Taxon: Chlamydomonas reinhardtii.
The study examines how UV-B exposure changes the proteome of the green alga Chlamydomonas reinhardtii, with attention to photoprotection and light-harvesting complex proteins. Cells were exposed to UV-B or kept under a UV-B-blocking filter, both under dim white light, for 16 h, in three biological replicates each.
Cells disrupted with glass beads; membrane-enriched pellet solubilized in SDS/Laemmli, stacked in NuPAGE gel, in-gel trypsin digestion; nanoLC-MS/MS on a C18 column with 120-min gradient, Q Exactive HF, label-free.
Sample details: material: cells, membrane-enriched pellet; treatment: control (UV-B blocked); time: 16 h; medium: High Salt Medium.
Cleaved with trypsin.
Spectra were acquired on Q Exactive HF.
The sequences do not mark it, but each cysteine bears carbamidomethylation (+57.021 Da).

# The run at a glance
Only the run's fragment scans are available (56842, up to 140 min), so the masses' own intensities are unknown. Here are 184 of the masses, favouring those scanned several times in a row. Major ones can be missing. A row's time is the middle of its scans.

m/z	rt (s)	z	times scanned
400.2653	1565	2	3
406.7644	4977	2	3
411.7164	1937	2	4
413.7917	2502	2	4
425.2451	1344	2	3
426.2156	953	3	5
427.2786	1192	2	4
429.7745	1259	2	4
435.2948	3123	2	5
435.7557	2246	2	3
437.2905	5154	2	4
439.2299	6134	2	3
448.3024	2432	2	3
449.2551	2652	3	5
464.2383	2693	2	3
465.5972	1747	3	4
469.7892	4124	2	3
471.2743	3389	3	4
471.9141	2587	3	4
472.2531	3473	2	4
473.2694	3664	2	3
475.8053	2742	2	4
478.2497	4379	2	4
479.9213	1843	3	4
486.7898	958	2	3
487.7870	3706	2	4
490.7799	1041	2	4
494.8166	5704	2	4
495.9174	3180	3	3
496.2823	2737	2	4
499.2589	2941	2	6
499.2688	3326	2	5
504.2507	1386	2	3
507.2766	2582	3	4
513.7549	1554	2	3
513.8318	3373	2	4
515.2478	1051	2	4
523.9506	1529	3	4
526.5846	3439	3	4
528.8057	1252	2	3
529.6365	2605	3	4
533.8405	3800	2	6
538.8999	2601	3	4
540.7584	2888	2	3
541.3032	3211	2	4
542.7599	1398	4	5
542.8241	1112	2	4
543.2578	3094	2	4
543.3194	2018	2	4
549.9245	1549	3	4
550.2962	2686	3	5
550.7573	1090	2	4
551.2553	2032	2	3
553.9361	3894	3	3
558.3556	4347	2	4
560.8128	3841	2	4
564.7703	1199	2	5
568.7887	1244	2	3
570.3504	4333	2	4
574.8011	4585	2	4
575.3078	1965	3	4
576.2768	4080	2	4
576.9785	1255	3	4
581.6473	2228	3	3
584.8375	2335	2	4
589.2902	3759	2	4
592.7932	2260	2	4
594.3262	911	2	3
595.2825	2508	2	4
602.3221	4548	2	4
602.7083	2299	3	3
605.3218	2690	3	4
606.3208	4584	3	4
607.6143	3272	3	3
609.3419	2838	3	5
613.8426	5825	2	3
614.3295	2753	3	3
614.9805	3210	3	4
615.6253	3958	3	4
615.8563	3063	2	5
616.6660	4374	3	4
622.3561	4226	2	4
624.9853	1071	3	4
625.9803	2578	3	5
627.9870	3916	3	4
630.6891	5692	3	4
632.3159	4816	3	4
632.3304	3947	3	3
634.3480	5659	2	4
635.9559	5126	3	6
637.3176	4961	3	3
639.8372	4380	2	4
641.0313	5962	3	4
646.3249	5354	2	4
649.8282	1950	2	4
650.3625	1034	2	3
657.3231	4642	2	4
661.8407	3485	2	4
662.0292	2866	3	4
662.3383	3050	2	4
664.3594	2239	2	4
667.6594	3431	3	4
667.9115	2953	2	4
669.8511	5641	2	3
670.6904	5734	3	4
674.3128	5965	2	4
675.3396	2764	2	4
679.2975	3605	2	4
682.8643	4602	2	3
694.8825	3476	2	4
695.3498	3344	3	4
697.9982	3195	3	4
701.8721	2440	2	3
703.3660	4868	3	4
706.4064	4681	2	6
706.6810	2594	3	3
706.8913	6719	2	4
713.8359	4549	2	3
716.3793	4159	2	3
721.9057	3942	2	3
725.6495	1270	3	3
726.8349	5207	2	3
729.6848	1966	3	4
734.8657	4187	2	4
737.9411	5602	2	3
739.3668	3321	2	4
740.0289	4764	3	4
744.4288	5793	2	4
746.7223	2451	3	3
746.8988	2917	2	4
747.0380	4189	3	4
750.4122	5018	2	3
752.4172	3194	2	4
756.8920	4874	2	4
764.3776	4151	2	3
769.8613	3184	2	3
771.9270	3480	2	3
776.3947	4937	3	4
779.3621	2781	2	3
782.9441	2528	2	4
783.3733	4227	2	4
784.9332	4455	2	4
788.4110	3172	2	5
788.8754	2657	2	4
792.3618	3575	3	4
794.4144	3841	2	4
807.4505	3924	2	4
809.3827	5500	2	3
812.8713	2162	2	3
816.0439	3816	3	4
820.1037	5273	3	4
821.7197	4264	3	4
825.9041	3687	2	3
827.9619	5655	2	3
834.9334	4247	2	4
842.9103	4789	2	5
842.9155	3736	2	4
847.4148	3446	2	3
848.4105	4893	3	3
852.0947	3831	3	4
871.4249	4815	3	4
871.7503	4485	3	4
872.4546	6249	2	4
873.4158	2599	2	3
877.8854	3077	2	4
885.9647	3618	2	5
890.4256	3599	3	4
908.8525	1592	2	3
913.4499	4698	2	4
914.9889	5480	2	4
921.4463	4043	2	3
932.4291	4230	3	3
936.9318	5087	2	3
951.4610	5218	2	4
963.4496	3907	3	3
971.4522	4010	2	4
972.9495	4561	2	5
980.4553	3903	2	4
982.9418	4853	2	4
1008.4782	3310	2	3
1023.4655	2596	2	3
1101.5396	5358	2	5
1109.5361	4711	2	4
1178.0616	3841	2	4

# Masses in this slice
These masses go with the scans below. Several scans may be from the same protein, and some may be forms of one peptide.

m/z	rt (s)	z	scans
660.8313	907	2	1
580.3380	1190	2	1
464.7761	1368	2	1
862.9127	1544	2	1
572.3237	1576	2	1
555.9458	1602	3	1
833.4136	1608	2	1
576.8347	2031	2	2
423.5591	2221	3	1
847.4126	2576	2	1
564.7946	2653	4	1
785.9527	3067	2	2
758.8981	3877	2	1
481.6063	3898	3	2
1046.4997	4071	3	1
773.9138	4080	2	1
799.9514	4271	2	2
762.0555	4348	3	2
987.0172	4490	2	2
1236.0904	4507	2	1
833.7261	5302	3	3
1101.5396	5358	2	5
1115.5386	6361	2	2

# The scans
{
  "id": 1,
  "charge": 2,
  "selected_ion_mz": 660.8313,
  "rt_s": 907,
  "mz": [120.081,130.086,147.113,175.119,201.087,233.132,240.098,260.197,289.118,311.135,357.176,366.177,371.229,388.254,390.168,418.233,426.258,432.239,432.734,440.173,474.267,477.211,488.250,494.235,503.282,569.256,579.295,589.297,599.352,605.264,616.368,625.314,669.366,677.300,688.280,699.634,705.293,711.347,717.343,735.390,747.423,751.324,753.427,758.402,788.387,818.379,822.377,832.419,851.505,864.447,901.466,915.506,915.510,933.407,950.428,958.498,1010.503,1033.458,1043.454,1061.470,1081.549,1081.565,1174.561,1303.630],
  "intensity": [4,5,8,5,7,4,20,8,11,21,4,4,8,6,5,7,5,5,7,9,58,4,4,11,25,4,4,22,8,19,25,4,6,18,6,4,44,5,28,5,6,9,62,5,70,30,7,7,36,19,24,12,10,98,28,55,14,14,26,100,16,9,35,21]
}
Ion assignments: 1061.470 b9, 933.407 b8, 753.427 y6, 705.293 b6, 1174.561 b10, 818.379 b7, 1043.454 b9-H2O, 503.282 y4, 616.368 y5, 311.135 b3, 240.098 b2, 864.447 y7-NH3, 677.300 a6, 494.235 internal-QHLD, 440.173 b4, 1081.565 y9, 147.113 y1, 371.229 y3-NH3, 260.197 y2, 432.734 y7-NH3^2, 201.087 internal-AE, 388.254 y3, 432.239 y7-H2O^2, 130.086 y1-NH3, 366.177 internal-HLD, 357.176 internal-LDQ
Candidates, best first:
#1 [-17.0265]-QQAEQHLDQLK - confident
Protein: Importin N-terminal domain-containing protein (CHLRE_01g034000v5, A0A2K3E702)

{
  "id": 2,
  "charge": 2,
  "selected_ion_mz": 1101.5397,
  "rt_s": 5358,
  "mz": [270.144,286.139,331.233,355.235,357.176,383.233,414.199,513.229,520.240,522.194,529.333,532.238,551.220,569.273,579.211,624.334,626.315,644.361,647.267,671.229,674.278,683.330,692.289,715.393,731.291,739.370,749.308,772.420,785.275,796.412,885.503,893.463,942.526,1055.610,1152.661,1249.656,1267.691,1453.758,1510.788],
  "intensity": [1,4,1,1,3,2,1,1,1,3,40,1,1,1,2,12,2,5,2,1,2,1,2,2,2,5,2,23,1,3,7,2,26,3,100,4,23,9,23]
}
Ion assignments: 1152.661 y12, 529.333 y5, 942.526 y10, 1510.788 y15, 1267.691 y13, 772.420 y8, 1453.758 y14, 885.503 y9, 644.361 y6, 286.139 b3, 357.176 b4, 1055.610 y11, 522.194 internal-DYGW, 749.308 b8, 715.393 y7, 692.289 b7, 674.278 b7-H2O, 731.291 b8-H2O, 331.233 y3, 414.199 b5, 270.144 internal-PTA
Candidates, best first:
#1 GDLAGDYGWDPLGLGADPTALK - confident
Protein: Chlorophyll a-b binding protein, chloroplastic (LhcI-3, Q75VY8)

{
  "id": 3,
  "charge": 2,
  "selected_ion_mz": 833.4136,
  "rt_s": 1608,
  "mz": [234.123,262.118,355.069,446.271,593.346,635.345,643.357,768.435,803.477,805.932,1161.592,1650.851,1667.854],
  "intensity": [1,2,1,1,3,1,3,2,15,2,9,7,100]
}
Ion assignments: 803.477 y7, 1161.592 y10, 593.346 y5, 262.118 b2, 234.123 a2, 446.271 y4
Candidates, best first:
#1 NFGSVNEDPIFKGNK - probable
Protein: Chlorophyll a-b binding protein, chloroplastic (LhcI-3, Q75VY8)

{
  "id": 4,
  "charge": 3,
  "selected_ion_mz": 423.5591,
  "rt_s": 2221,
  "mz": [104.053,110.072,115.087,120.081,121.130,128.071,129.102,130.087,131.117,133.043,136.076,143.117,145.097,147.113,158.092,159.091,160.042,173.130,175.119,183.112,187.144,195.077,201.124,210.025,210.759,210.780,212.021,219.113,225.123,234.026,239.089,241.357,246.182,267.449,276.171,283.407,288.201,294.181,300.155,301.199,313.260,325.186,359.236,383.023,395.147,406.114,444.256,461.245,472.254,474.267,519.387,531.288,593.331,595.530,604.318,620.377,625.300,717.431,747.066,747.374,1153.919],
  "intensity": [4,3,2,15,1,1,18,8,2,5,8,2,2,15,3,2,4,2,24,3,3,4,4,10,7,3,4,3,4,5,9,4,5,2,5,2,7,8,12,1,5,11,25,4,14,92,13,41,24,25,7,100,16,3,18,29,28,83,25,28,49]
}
Ion assignments: 531.288 y5, 625.300 b5, 474.267 y4, 359.236 y3, 175.119 y1, 120.081 immonium F, 300.155 internal-ADI, 136.076 immonium Y, 288.201 y2, 276.171 b2, 158.092 y1-NH3
Candidates, best first:
#1 FKYADIGDALR - confident
Protein: Uncharacterized protein (CHLRE_05g233305v5, A0A2K3DRU1)

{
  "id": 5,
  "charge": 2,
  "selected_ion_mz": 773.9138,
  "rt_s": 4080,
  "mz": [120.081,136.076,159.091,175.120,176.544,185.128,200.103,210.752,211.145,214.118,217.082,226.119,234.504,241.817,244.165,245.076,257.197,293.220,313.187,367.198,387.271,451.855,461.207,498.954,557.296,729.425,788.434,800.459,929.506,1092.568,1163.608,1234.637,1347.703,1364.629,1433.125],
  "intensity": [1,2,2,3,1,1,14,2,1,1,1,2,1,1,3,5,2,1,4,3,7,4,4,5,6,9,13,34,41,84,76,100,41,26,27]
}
Ion assignments: 1234.637 y11, 1092.568 y9, 1163.608 y10, 929.506 y8, 800.459 y7, 200.103 b2, 729.425 y6, 387.271 y3, 313.187 b3, 175.120 y1, 367.198 b4-NH3, 136.076 immonium Y, 185.128 internal-IA
Candidates, best first:
#1 AQIAAYEAINDLVR - confident
Protein: Importin N-terminal domain-containing protein (CHLRE_01g034000v5, A0A2K3E702)

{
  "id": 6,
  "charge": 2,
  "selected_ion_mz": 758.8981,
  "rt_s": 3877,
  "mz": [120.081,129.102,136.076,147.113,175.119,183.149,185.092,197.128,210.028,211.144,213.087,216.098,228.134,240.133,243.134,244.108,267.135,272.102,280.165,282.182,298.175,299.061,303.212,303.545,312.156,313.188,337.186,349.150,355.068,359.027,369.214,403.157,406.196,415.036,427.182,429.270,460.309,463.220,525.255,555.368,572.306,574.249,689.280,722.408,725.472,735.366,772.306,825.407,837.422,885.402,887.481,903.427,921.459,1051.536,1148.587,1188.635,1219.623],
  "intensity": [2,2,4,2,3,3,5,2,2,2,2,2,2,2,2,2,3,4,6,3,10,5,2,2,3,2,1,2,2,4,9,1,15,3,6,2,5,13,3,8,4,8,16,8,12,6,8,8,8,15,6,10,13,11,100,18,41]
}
Ion assignments: 1148.587 y10, 1219.623 y11, 689.280 internal-PDVDFD, 1051.536 y9, 298.175 b3, 369.214 b4, 574.249 internal-PDVDF, 837.422 y7, 722.408 y6, 427.182 internal-PDVD, 280.165 b3-H2O, 460.309 y4, 185.092 b2, 183.149 internal-PI-CO, 312.156 internal-PDV, 282.182 internal-PIA, 211.144 internal-PI, 129.102 y1-H2O, 213.087 internal-PD, 147.113 y1, 120.081 immonium F
Candidates, best first:
#1 SPIAPDVDFDTLVK - confident
Protein: Uncharacterized protein (CHLRE_06g269950v5, A8HW56)

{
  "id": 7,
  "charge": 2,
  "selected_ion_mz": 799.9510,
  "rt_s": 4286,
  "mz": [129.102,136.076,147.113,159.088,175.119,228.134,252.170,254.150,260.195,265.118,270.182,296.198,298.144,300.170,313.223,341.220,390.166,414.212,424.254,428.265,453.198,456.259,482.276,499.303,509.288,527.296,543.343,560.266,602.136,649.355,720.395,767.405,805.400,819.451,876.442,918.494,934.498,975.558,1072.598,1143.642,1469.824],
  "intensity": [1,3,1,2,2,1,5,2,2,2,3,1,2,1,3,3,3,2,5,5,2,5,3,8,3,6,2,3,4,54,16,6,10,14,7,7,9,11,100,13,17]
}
Ion assignments: 1072.598 y10, 649.355 y5, 720.395 y6, 819.451 y7, 1143.642 y11, 975.558 y9, 499.303 a4, 527.296 b4, 428.265 a3, 456.259 b3, 252.170 b2-H2O, 424.254 internal-PGVVA, 509.288 b4-H2O, 390.166 internal-PEY, 136.076 immonium Y, 270.182 b2, 254.150 internal-PGV, 260.195 y2, 129.102 a1, 300.170 internal-LW, 147.113 y1
Candidates, best first:
#1 K[+27.9949]LWAPGVVAPEYLK - possible
#2 [+27.9949]-KLWAPGVVAPEYLK - possible
Too few site-determining ions to place the modification firmly.
Protein: Chlorophyll a-b binding protein, chloroplastic (LhcI-3, Q75VY8)

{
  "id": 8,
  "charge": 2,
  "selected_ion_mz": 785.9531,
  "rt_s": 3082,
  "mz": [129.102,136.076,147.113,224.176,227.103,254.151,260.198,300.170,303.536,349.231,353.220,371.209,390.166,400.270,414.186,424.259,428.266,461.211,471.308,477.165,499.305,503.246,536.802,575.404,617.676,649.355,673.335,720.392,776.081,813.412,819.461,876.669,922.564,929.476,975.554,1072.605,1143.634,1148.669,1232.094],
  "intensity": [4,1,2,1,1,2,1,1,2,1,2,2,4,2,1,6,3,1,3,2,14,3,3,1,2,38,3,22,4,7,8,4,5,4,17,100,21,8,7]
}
Ion assignments: 1072.605 y10, 649.355 y5, 720.392 y6, 1143.634 y11, 975.554 y9, 499.305 b4, 819.461 y7, 424.259 internal-PGVVA, 390.166 internal-PEY, 129.102 y1-H2O, 428.266 b3, 471.308 a4, 536.802 y10^2, 353.220 internal-PGVV, 254.151 internal-PGV, 371.209 internal-LWA, 400.270 a3, 147.113 y1, 300.170 internal-LW, 136.076 immonium Y, 227.103 internal-PE, 260.198 y2, 224.176 b2-H2O
Candidates, best first:
#1 KLWAPGVVAPEYLK - confident
Protein: Chlorophyll a-b binding protein, chloroplastic (LhcI-3, Q75VY8)

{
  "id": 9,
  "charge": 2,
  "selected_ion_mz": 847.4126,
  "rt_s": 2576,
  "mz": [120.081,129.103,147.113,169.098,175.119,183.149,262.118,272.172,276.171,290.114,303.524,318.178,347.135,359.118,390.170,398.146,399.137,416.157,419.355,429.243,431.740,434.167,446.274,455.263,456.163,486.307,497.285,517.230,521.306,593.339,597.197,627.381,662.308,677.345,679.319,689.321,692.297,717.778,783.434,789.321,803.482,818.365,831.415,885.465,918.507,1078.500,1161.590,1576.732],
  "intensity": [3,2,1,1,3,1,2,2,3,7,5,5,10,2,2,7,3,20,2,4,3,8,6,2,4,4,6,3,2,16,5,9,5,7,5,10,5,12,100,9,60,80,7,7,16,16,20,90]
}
Relative to scan 3, the neutral mass is about 28.00 Da heavier. The peaks in common include scan 3's y4, y5, y7 and y10. Moved by the same mass: that scan's b2 to 290.114.
Ion assignments: 803.482 y7, 1161.590 y10, 416.157 b4-H2O, 918.507 y8, 593.339 y5, 347.135 b3, 434.167 b4, 290.114 b2, 446.274 y4, 318.178 y3, 486.307 internal-PIFK, 429.243 y4-NH3, 120.081 immonium F, 129.103 y1-H2O, 262.118 a2, 359.118 internal-NED, 147.113 y1
Candidates, best first:
#1 [+27.9949]-NFGSVNEDPIFKGNK - probable
Protein: Chlorophyll a-b binding protein, chloroplastic (LhcI-3, Q75VY8)

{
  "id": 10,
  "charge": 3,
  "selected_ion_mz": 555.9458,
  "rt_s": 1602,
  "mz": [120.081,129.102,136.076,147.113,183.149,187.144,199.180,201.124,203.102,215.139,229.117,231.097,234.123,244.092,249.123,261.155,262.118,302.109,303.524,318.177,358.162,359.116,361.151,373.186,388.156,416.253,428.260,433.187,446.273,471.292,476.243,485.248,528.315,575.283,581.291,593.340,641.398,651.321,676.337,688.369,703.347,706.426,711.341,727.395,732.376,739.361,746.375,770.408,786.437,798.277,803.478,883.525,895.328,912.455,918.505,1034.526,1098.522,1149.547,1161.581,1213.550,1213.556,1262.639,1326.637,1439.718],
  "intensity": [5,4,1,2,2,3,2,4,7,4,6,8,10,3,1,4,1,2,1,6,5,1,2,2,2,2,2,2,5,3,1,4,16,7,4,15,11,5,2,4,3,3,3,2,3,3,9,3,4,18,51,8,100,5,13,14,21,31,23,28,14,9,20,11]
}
Same neutral mass as scan 3, at another charge and at about the same time. The peaks in common include scan 3's b2, y4, y5, y7 and y10.
Ion assignments: 803.478 y7, 1161.581 y10, 593.340 y5, 918.505 y8, 234.123 a2, 318.177 y3, 446.273 y4, 120.081 immonium F, 129.102 y1-H2O, 581.291 y10^2, 261.155 y2, 703.347 b13^2, 706.426 y6, 428.260 y4-H2O, 388.156 b4-H2O, 302.109 b3-NH3, 147.113 y1, 262.118 b2, 359.116 internal-NED
Candidates, best first:
#1 NFGSVNEDPIFKGNK - confident
Protein: Chlorophyll a-b binding protein, chloroplastic (LhcI-3, Q75VY8)
Further peaks fit a co-eluting peptide: VEEILGPINK/2 at m/z 556.32, with 229.117 b2, 358.162 b3, 471.292 y4, 528.315 y5, 641.398 y6, 883.525 y8

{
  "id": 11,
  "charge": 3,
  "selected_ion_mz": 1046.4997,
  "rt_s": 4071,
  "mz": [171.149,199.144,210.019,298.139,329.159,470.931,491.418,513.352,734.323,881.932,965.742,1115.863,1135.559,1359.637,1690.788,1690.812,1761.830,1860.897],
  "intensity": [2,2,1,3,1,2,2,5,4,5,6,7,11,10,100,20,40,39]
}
Ion assignments: 1761.830 y15, 1860.897 y16, 1690.812 y14, 1135.559 y9, 513.352 y4, 298.139 internal-PAE, 171.149 a2, 199.144 b2
Candidates, best first:
#1 VVETDPAEYCIVAPDTEIFCEGEPIKR - possible
Protein: Uncharacterized protein (CHLRE_06g269950v5, A8HW56), if the peptide is right

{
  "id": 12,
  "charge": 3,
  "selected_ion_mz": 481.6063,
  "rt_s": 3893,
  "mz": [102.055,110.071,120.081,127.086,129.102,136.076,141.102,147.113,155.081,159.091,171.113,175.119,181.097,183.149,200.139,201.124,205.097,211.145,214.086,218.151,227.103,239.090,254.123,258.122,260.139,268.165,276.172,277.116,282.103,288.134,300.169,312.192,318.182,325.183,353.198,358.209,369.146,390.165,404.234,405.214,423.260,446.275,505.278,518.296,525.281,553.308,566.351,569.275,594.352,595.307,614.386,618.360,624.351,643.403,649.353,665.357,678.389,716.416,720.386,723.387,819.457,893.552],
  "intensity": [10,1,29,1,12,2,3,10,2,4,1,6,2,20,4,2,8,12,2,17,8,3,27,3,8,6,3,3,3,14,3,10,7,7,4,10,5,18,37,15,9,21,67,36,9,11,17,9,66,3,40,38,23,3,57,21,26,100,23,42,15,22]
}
Against scan 8, the neutral mass is about 128.09 Da lighter. The peaks in common include that scan's y1, y5, y6 and y7. Shifted by that mass: that scan's b3 to 300.169 (b2 here).
Ion assignments: 649.353 y5, 624.351 b6, 720.386 y6, 665.357 y12^2, 819.457 y7, 129.102 y1-H2O, 147.113 y1, 102.055 immonium E, 525.281 b5, 423.260 y3, 325.183 y5^2, 159.091 immonium W, 353.198 b3-H2O, 300.169 b2, 136.076 immonium Y
Candidates, best first:
#1 LWAPGVVAPEYLK - confident
Protein: Chlorophyll a-b binding protein, chloroplastic (LhcI-3, Q75VY8)

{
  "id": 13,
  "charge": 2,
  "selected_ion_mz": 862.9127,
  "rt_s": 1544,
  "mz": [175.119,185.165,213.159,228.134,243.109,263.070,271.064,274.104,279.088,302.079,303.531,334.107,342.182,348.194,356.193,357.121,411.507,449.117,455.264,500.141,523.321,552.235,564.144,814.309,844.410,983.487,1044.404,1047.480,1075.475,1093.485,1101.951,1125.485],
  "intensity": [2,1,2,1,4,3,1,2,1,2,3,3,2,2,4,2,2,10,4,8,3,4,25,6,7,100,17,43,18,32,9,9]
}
Ion assignments: 1093.485 y10-CH4SO, 1044.404 y9, 814.309 y7, 455.264 b4, 552.235 y5, 213.159 b2, 348.194 y3, 185.165 a2
Candidates, best first:
#1 VLNQLLTEM[+15.9949]DGM[+15.9949]NSK - probable
Protein: Uncharacterized protein (CHLRE_06g269950v5, A8HW56)

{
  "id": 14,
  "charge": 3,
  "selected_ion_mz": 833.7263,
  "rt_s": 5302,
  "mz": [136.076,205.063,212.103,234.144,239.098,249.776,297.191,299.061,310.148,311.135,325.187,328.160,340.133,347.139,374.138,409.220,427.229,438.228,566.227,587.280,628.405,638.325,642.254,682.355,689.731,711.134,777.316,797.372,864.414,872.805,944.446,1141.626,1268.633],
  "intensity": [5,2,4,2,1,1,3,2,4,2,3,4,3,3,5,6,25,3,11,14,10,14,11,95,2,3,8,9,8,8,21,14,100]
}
Ion assignments: 1268.633 y12, 682.355 y6, 427.229 b4, 944.446 y8, 638.325 b6, 587.280 internal-PGGIFD, 642.254 internal-PNPEM[+15.9949]G, 797.372 y7, 864.414 b8, 409.220 b4-H2O, 374.138 internal-PEM[+15.9949], 136.076 immonium Y, 328.160 b3, 212.103 internal-PN, 310.148 b3-H2O, 325.187 internal-PGGI, 438.228 y4, 234.144 y2, 311.135 b3-NH3, 205.063 internal-M[+15.9949]G
Candidates, best first:
#1 [+27.9949]-GNKVPNPEM[+15.9949]GYPGGIFDPFGFSK - possible
Protein: Chlorophyll a-b binding protein, chloroplastic (LhcI-3, Q75VY8), if the peptide is right

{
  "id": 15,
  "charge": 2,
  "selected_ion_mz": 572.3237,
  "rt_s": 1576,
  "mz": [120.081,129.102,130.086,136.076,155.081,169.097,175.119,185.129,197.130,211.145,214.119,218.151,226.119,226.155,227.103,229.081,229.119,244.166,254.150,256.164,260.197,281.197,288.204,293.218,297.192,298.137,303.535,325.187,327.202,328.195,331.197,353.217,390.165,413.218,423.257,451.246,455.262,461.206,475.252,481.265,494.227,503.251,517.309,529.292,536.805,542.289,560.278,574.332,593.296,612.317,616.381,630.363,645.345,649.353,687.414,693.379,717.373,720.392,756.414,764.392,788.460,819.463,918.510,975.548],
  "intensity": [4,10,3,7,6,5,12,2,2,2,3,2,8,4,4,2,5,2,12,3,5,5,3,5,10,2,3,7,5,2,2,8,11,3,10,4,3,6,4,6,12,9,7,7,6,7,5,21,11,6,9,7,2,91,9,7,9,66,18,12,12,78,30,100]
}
Relative to scan 12, the neutral mass is about 299.16 Da lighter. The peaks in common include scan 12's y3, y5, y6 and y7. Moved by the same mass: scan 12's b5 to 226.119 (b3 here), b6 to 325.187 (b4 here).
Ion assignments: 975.548 y9, 649.353 y5, 819.463 y7, 720.392 y6, 574.332 b7-H2O, 254.150 internal-PGV, 390.165 internal-PEY, 129.102 y1-H2O, 297.192 a4, 423.257 y3, 503.251 internal-PEYL, 226.119 b3, 353.217 internal-PGVV, 325.187 b4, 136.076 immonium Y, 155.081 internal-PG, 536.805 y10^2, 461.206 internal-APEY, 169.097 b2, 327.202 internal-GVVA, 260.197 y2, 227.103 internal-PE, 256.164 internal-GVV, 130.086 y1-NH3, 298.137 internal-APE
Candidates, best first:
#1 APGVVAPEYLK - confident
Protein: Chlorophyll a-b binding protein, chloroplastic (LhcI-3, Q75VY8)

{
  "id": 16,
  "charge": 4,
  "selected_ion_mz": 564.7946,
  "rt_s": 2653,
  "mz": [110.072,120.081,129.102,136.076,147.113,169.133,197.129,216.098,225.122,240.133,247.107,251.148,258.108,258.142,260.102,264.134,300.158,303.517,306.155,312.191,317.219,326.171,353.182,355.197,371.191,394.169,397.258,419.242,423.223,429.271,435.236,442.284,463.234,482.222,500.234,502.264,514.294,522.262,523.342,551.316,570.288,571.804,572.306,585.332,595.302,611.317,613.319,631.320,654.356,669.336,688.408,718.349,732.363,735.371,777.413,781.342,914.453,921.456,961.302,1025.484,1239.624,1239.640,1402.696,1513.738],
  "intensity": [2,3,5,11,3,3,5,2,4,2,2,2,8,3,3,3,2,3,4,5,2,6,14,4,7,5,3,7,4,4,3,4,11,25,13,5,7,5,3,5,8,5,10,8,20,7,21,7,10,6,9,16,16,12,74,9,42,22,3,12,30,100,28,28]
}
Ion assignments: 1239.640 y10, 777.413 y6, 1402.696 y11, 1513.738 y12-NH3, 482.222 b4-H2O, 613.319 b5, 595.302 b5-H2O, 353.182 b3-H2O, 500.234 b4, 136.076 immonium Y, 258.108 internal-QE, 611.317 y10-H2O^2, 371.191 b3, 326.171 internal-PVE, 502.264 internal-IQYP, 551.316 y4, 522.262 y8^2, 197.129 internal-PV, 129.102 y1-H2O, 355.197 internal-PEK, 225.122 b2-H2O, 423.223 y3, 147.113 y1, 169.133 internal-PV-CO, 120.081 immonium F, 258.142 y2-H2O, 110.072 immonium H
Candidates, best first:
#1 ELQELIQYPVEHPEKFEK - confident
Protein: Uncharacterized protein (CHLRE_06g269950v5, A8HW56)

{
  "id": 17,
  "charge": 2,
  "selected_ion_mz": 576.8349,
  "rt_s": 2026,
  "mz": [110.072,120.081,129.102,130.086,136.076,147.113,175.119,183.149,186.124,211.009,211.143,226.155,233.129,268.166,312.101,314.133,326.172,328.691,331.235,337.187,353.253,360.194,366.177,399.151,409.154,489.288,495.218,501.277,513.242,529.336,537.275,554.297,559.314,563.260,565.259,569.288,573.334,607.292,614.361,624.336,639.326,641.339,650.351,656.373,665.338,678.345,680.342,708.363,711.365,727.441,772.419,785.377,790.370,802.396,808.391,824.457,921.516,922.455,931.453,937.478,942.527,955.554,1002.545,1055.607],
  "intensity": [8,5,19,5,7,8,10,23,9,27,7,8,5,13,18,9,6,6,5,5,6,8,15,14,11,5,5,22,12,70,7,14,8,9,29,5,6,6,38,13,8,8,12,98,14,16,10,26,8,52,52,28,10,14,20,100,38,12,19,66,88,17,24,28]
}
Relative to scan 2, the neutral mass is about 1049.41 Da lighter. Recurring here: that scan's y3, y5, y8, y10 and y11.
Ion assignments: 942.527 y10, 529.336 y5, 772.419 y8, 1055.607 y11, 183.149 a2, 129.102 y1-H2O, 268.166 b3, 624.336 b7, 314.133 internal-DPT, 147.113 y1, 211.143 b2, 130.086 y1-NH3, 331.235 y3
Candidates, best first:
#1 PLGLGADPTALK - confident
Protein: Chlorophyll a-b binding protein, chloroplastic (LhcI-3, Q75VY8)

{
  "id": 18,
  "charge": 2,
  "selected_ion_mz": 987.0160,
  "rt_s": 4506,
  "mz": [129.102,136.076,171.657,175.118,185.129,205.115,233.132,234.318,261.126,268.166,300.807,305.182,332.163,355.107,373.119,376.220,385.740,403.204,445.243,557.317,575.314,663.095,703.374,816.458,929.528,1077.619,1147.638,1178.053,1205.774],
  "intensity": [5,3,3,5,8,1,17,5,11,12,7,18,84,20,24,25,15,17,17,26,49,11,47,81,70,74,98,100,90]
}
Ion assignments: 1147.638 y11, 332.163 b3, 816.458 y8, 929.528 y9, 575.314 y6, 703.374 y7, 376.220 y4, 305.182 y3, 403.204 internal-AM[+15.9949]IA, 233.132 internal-M[+15.9949]I-CO, 445.243 b4, 268.166 b3-CH4SO, 261.126 internal-M[+15.9949]I, 185.129 b2, 129.102 y1-H2O, 136.076 immonium Y
Candidates, best first:
#1 LAM[+15.9949]IAYM[+15.9949]AFILQAQATGK - confident
Protein: Chlorophyll a-b binding protein, chloroplastic (LhcI-3, Q75VY8)

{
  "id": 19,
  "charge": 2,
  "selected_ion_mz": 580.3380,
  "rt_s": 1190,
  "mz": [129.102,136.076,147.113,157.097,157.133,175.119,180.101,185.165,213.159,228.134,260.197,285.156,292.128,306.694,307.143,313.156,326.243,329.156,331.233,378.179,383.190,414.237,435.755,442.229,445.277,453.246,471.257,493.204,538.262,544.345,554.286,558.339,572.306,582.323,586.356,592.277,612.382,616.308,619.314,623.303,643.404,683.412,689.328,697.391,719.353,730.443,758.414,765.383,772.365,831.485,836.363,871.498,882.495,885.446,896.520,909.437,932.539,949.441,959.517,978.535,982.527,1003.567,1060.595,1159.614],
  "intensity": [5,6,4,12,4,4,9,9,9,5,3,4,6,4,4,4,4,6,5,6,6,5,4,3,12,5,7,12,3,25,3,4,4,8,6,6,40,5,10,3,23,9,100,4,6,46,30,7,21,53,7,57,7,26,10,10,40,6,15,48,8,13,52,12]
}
Ion assignments: 831.485 y8, 1060.595 y11, 730.443 y7, 932.539 y9, 544.345 y5, 643.404 y6, 1003.567 y10, 445.277 y4, 157.097 b2, 228.134 b3, 129.102 a2, 331.233 y3, 147.113 y1, 285.156 internal-VNA, 697.391 b8-H2O, 260.197 y2
Candidates, best first:
#1 VGATTSVVNAIK - confident
Protein: Uncharacterized protein (CHLRE_05g233305v5, A0A2K3DRU1)
Further peaks fit a co-eluting peptide: IVLM[+15.9949]PVDACK/2 at m/z 581.30, with 213.159 b2, 307.143 y2, 326.243 b3, 378.179 y3, 493.204 y4, 592.277 y5, 689.328 y6, 836.363 y7, 949.441 y8

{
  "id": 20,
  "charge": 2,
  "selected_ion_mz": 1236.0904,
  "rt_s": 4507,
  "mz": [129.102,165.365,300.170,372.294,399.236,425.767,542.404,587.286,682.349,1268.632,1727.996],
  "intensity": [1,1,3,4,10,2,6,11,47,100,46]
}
Ion assignments: 1268.632 y12, 682.349 y6, 587.286 internal-PGGIFD, 399.236 b4, 300.170 b3, 129.102 y1-H2O
Candidates, best first:
#1 GNKVPNPEM[+15.9949]GYPGGIFDPFGFSK - possible
Protein: Chlorophyll a-b binding protein, chloroplastic (LhcI-3, Q75VY8), if the peptide is right

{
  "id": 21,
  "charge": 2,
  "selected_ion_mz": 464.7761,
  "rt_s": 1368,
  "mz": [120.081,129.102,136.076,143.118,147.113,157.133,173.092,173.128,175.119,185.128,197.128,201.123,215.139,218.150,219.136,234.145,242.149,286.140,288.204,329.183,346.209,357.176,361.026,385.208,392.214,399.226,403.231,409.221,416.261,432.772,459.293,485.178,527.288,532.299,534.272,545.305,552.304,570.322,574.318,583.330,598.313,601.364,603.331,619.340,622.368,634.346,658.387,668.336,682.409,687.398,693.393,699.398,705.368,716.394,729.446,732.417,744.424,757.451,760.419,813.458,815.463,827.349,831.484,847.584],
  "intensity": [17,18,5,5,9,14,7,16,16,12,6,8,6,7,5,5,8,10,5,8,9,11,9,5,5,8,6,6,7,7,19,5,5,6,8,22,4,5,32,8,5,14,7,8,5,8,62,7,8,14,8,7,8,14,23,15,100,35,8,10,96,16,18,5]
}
Ion assignments: 744.424 y7, 815.463 y8, 574.318 y5, 459.293 y4, 129.102 y1-H2O, 687.398 y6, 157.133 a2, 185.128 b2, 357.176 internal-DLQ, 286.140 internal-GID, 346.209 y3, 147.113 y1, 693.393 b7-H2O, 201.123 y2-NH3, 399.226 y8-H2O^2, 329.183 y3-NH3, 242.149 b3, 218.150 y2
Candidates, best first:
#1 IAGIDLQAK - confident
Protein: Importin N-terminal domain-containing protein (CHLRE_01g034000v5, A0A2K3E702)

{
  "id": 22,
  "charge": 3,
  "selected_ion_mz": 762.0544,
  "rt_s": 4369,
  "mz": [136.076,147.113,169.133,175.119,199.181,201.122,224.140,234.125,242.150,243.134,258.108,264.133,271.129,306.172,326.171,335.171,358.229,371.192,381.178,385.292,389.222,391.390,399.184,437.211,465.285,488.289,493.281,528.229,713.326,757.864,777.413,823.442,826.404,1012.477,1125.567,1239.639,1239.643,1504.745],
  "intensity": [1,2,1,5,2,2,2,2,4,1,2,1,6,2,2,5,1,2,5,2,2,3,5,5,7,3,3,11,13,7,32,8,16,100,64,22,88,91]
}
Ion assignments: 777.413 y6, 1239.639 y10, 528.229 b4, 271.129 b2, 381.178 b3-H2O, 399.184 b3, 371.192 a3, 326.171 internal-PVE, 147.113 y1, 243.134 a2, 136.076 immonium Y
Candidates, best first:
#1 [+27.9949]-ELQELIQYPVEHPEKFEK - unlikely
Protein: Uncharacterized protein (CHLRE_06g269950v5, A8HW56), if the peptide is right

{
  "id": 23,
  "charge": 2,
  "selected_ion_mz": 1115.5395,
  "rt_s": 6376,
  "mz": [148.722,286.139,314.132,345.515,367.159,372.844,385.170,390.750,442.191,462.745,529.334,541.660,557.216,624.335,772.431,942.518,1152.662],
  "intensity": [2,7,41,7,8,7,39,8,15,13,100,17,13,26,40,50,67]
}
Ion assignments: 529.334 y5, 1152.662 y12, 942.518 y10, 314.132 b3, 772.431 y8, 385.170 b4, 442.191 b5, 557.216 b6, 367.159 b4-H2O, 286.139 a3
Candidates, best first:
#1 [+27.9949]-GDLAGDYGWDPLGLGADPTALK - possible
Protein: Chlorophyll a-b binding protein, chloroplastic (LhcI-3, Q75VY8), if the peptide is right

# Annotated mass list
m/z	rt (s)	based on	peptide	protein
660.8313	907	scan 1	[-17.0265]-QQAEQHLDQLK	Importin N-terminal domain-containing protein (A0A2K3E702)
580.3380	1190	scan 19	VGATTSVVNAIK	Uncharacterized protein (A0A2K3DRU1)
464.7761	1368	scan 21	IAGIDLQAK	Importin N-terminal domain-containing protein (A0A2K3E702)
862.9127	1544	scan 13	VLNQLLTEM[+15.9949]DGM[+15.9949]NSK	Uncharacterized protein (A8HW56)
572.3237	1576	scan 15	APGVVAPEYLK	LhcI-3
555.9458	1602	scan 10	NFGSVNEDPIFKGNK	LhcI-3
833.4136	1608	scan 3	NFGSVNEDPIFKGNK	LhcI-3
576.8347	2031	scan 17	PLGLGADPTALK	LhcI-3
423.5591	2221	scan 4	FKYADIGDALR	Uncharacterized protein (A0A2K3DRU1)
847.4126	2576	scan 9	[+27.9949]-NFGSVNEDPIFKGNK	LhcI-3
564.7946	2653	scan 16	ELQELIQYPVEHPEKFEK	Uncharacterized protein (A8HW56)
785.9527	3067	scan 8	KLWAPGVVAPEYLK	LhcI-3
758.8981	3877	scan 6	SPIAPDVDFDTLVK	Uncharacterized protein (A8HW56)
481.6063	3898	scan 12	LWAPGVVAPEYLK	LhcI-3
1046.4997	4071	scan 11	VVETDPAEYCIVAPDTEIFCEGEPIKR (uncertain)	Uncharacterized protein (A8HW56), if the peptide is right
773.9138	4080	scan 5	AQIAAYEAINDLVR	Importin N-terminal domain-containing protein (A0A2K3E702)
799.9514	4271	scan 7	K[+27.9949]LWAPGVVAPEYLK (site uncertain)	LhcI-3
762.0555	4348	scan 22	[+27.9949]-ELQELIQYPVEHPEKFEK (only a guess)	Uncharacterized protein (A8HW56), if the peptide is right
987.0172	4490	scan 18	LAM[+15.9949]IAYM[+15.9949]AFILQAQATGK	LhcI-3
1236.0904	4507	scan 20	GNKVPNPEM[+15.9949]GYPGGIFDPFGFSK (uncertain)	LhcI-3, if the peptide is right
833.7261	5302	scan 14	[+27.9949]-GNKVPNPEM[+15.9949]GYPGGIFDPFGFSK (only a guess)	LhcI-3, if the peptide is right
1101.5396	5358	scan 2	GDLAGDYGWDPLGLGADPTALK	LhcI-3
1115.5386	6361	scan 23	[+27.9949]-GDLAGDYGWDPLGLGADPTALK (only a guess)	LhcI-3, if the peptide is right

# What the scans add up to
- Scans 1, 5 and 21: 3 peptides of Importin N-terminal domain-containing protein (CHLRE_01g034000v5, A0A2K3E702). These scans cover residues 23-33, 121-129 and 526-539 of its 896 residues.
- Scans 2, 3, 7, 8, 9, 10, 12, 15, 17 and 18: 7 peptides of Chlorophyll a-b binding protein, chloroplastic (LhcI-3, Q75VY8). These scans cover residues 33-68, 142-156 and 192-209 of its 257 residues. Scans 14, 20 and 23 may belong here too.
- Scans 4 and 19: 2 peptides of Uncharacterized protein (CHLRE_05g233305v5, A0A2K3DRU1). These scans cover residues 176-187 and 373-383 of its 390 residues.
- Scans 6, 13 and 16: 3 peptides of Uncharacterized protein (CHLRE_06g269950v5, A8HW56). These scans cover residues 495-512, 607-621 and 671-684 of its 817 residues. Scans 11 and 22 may belong here too.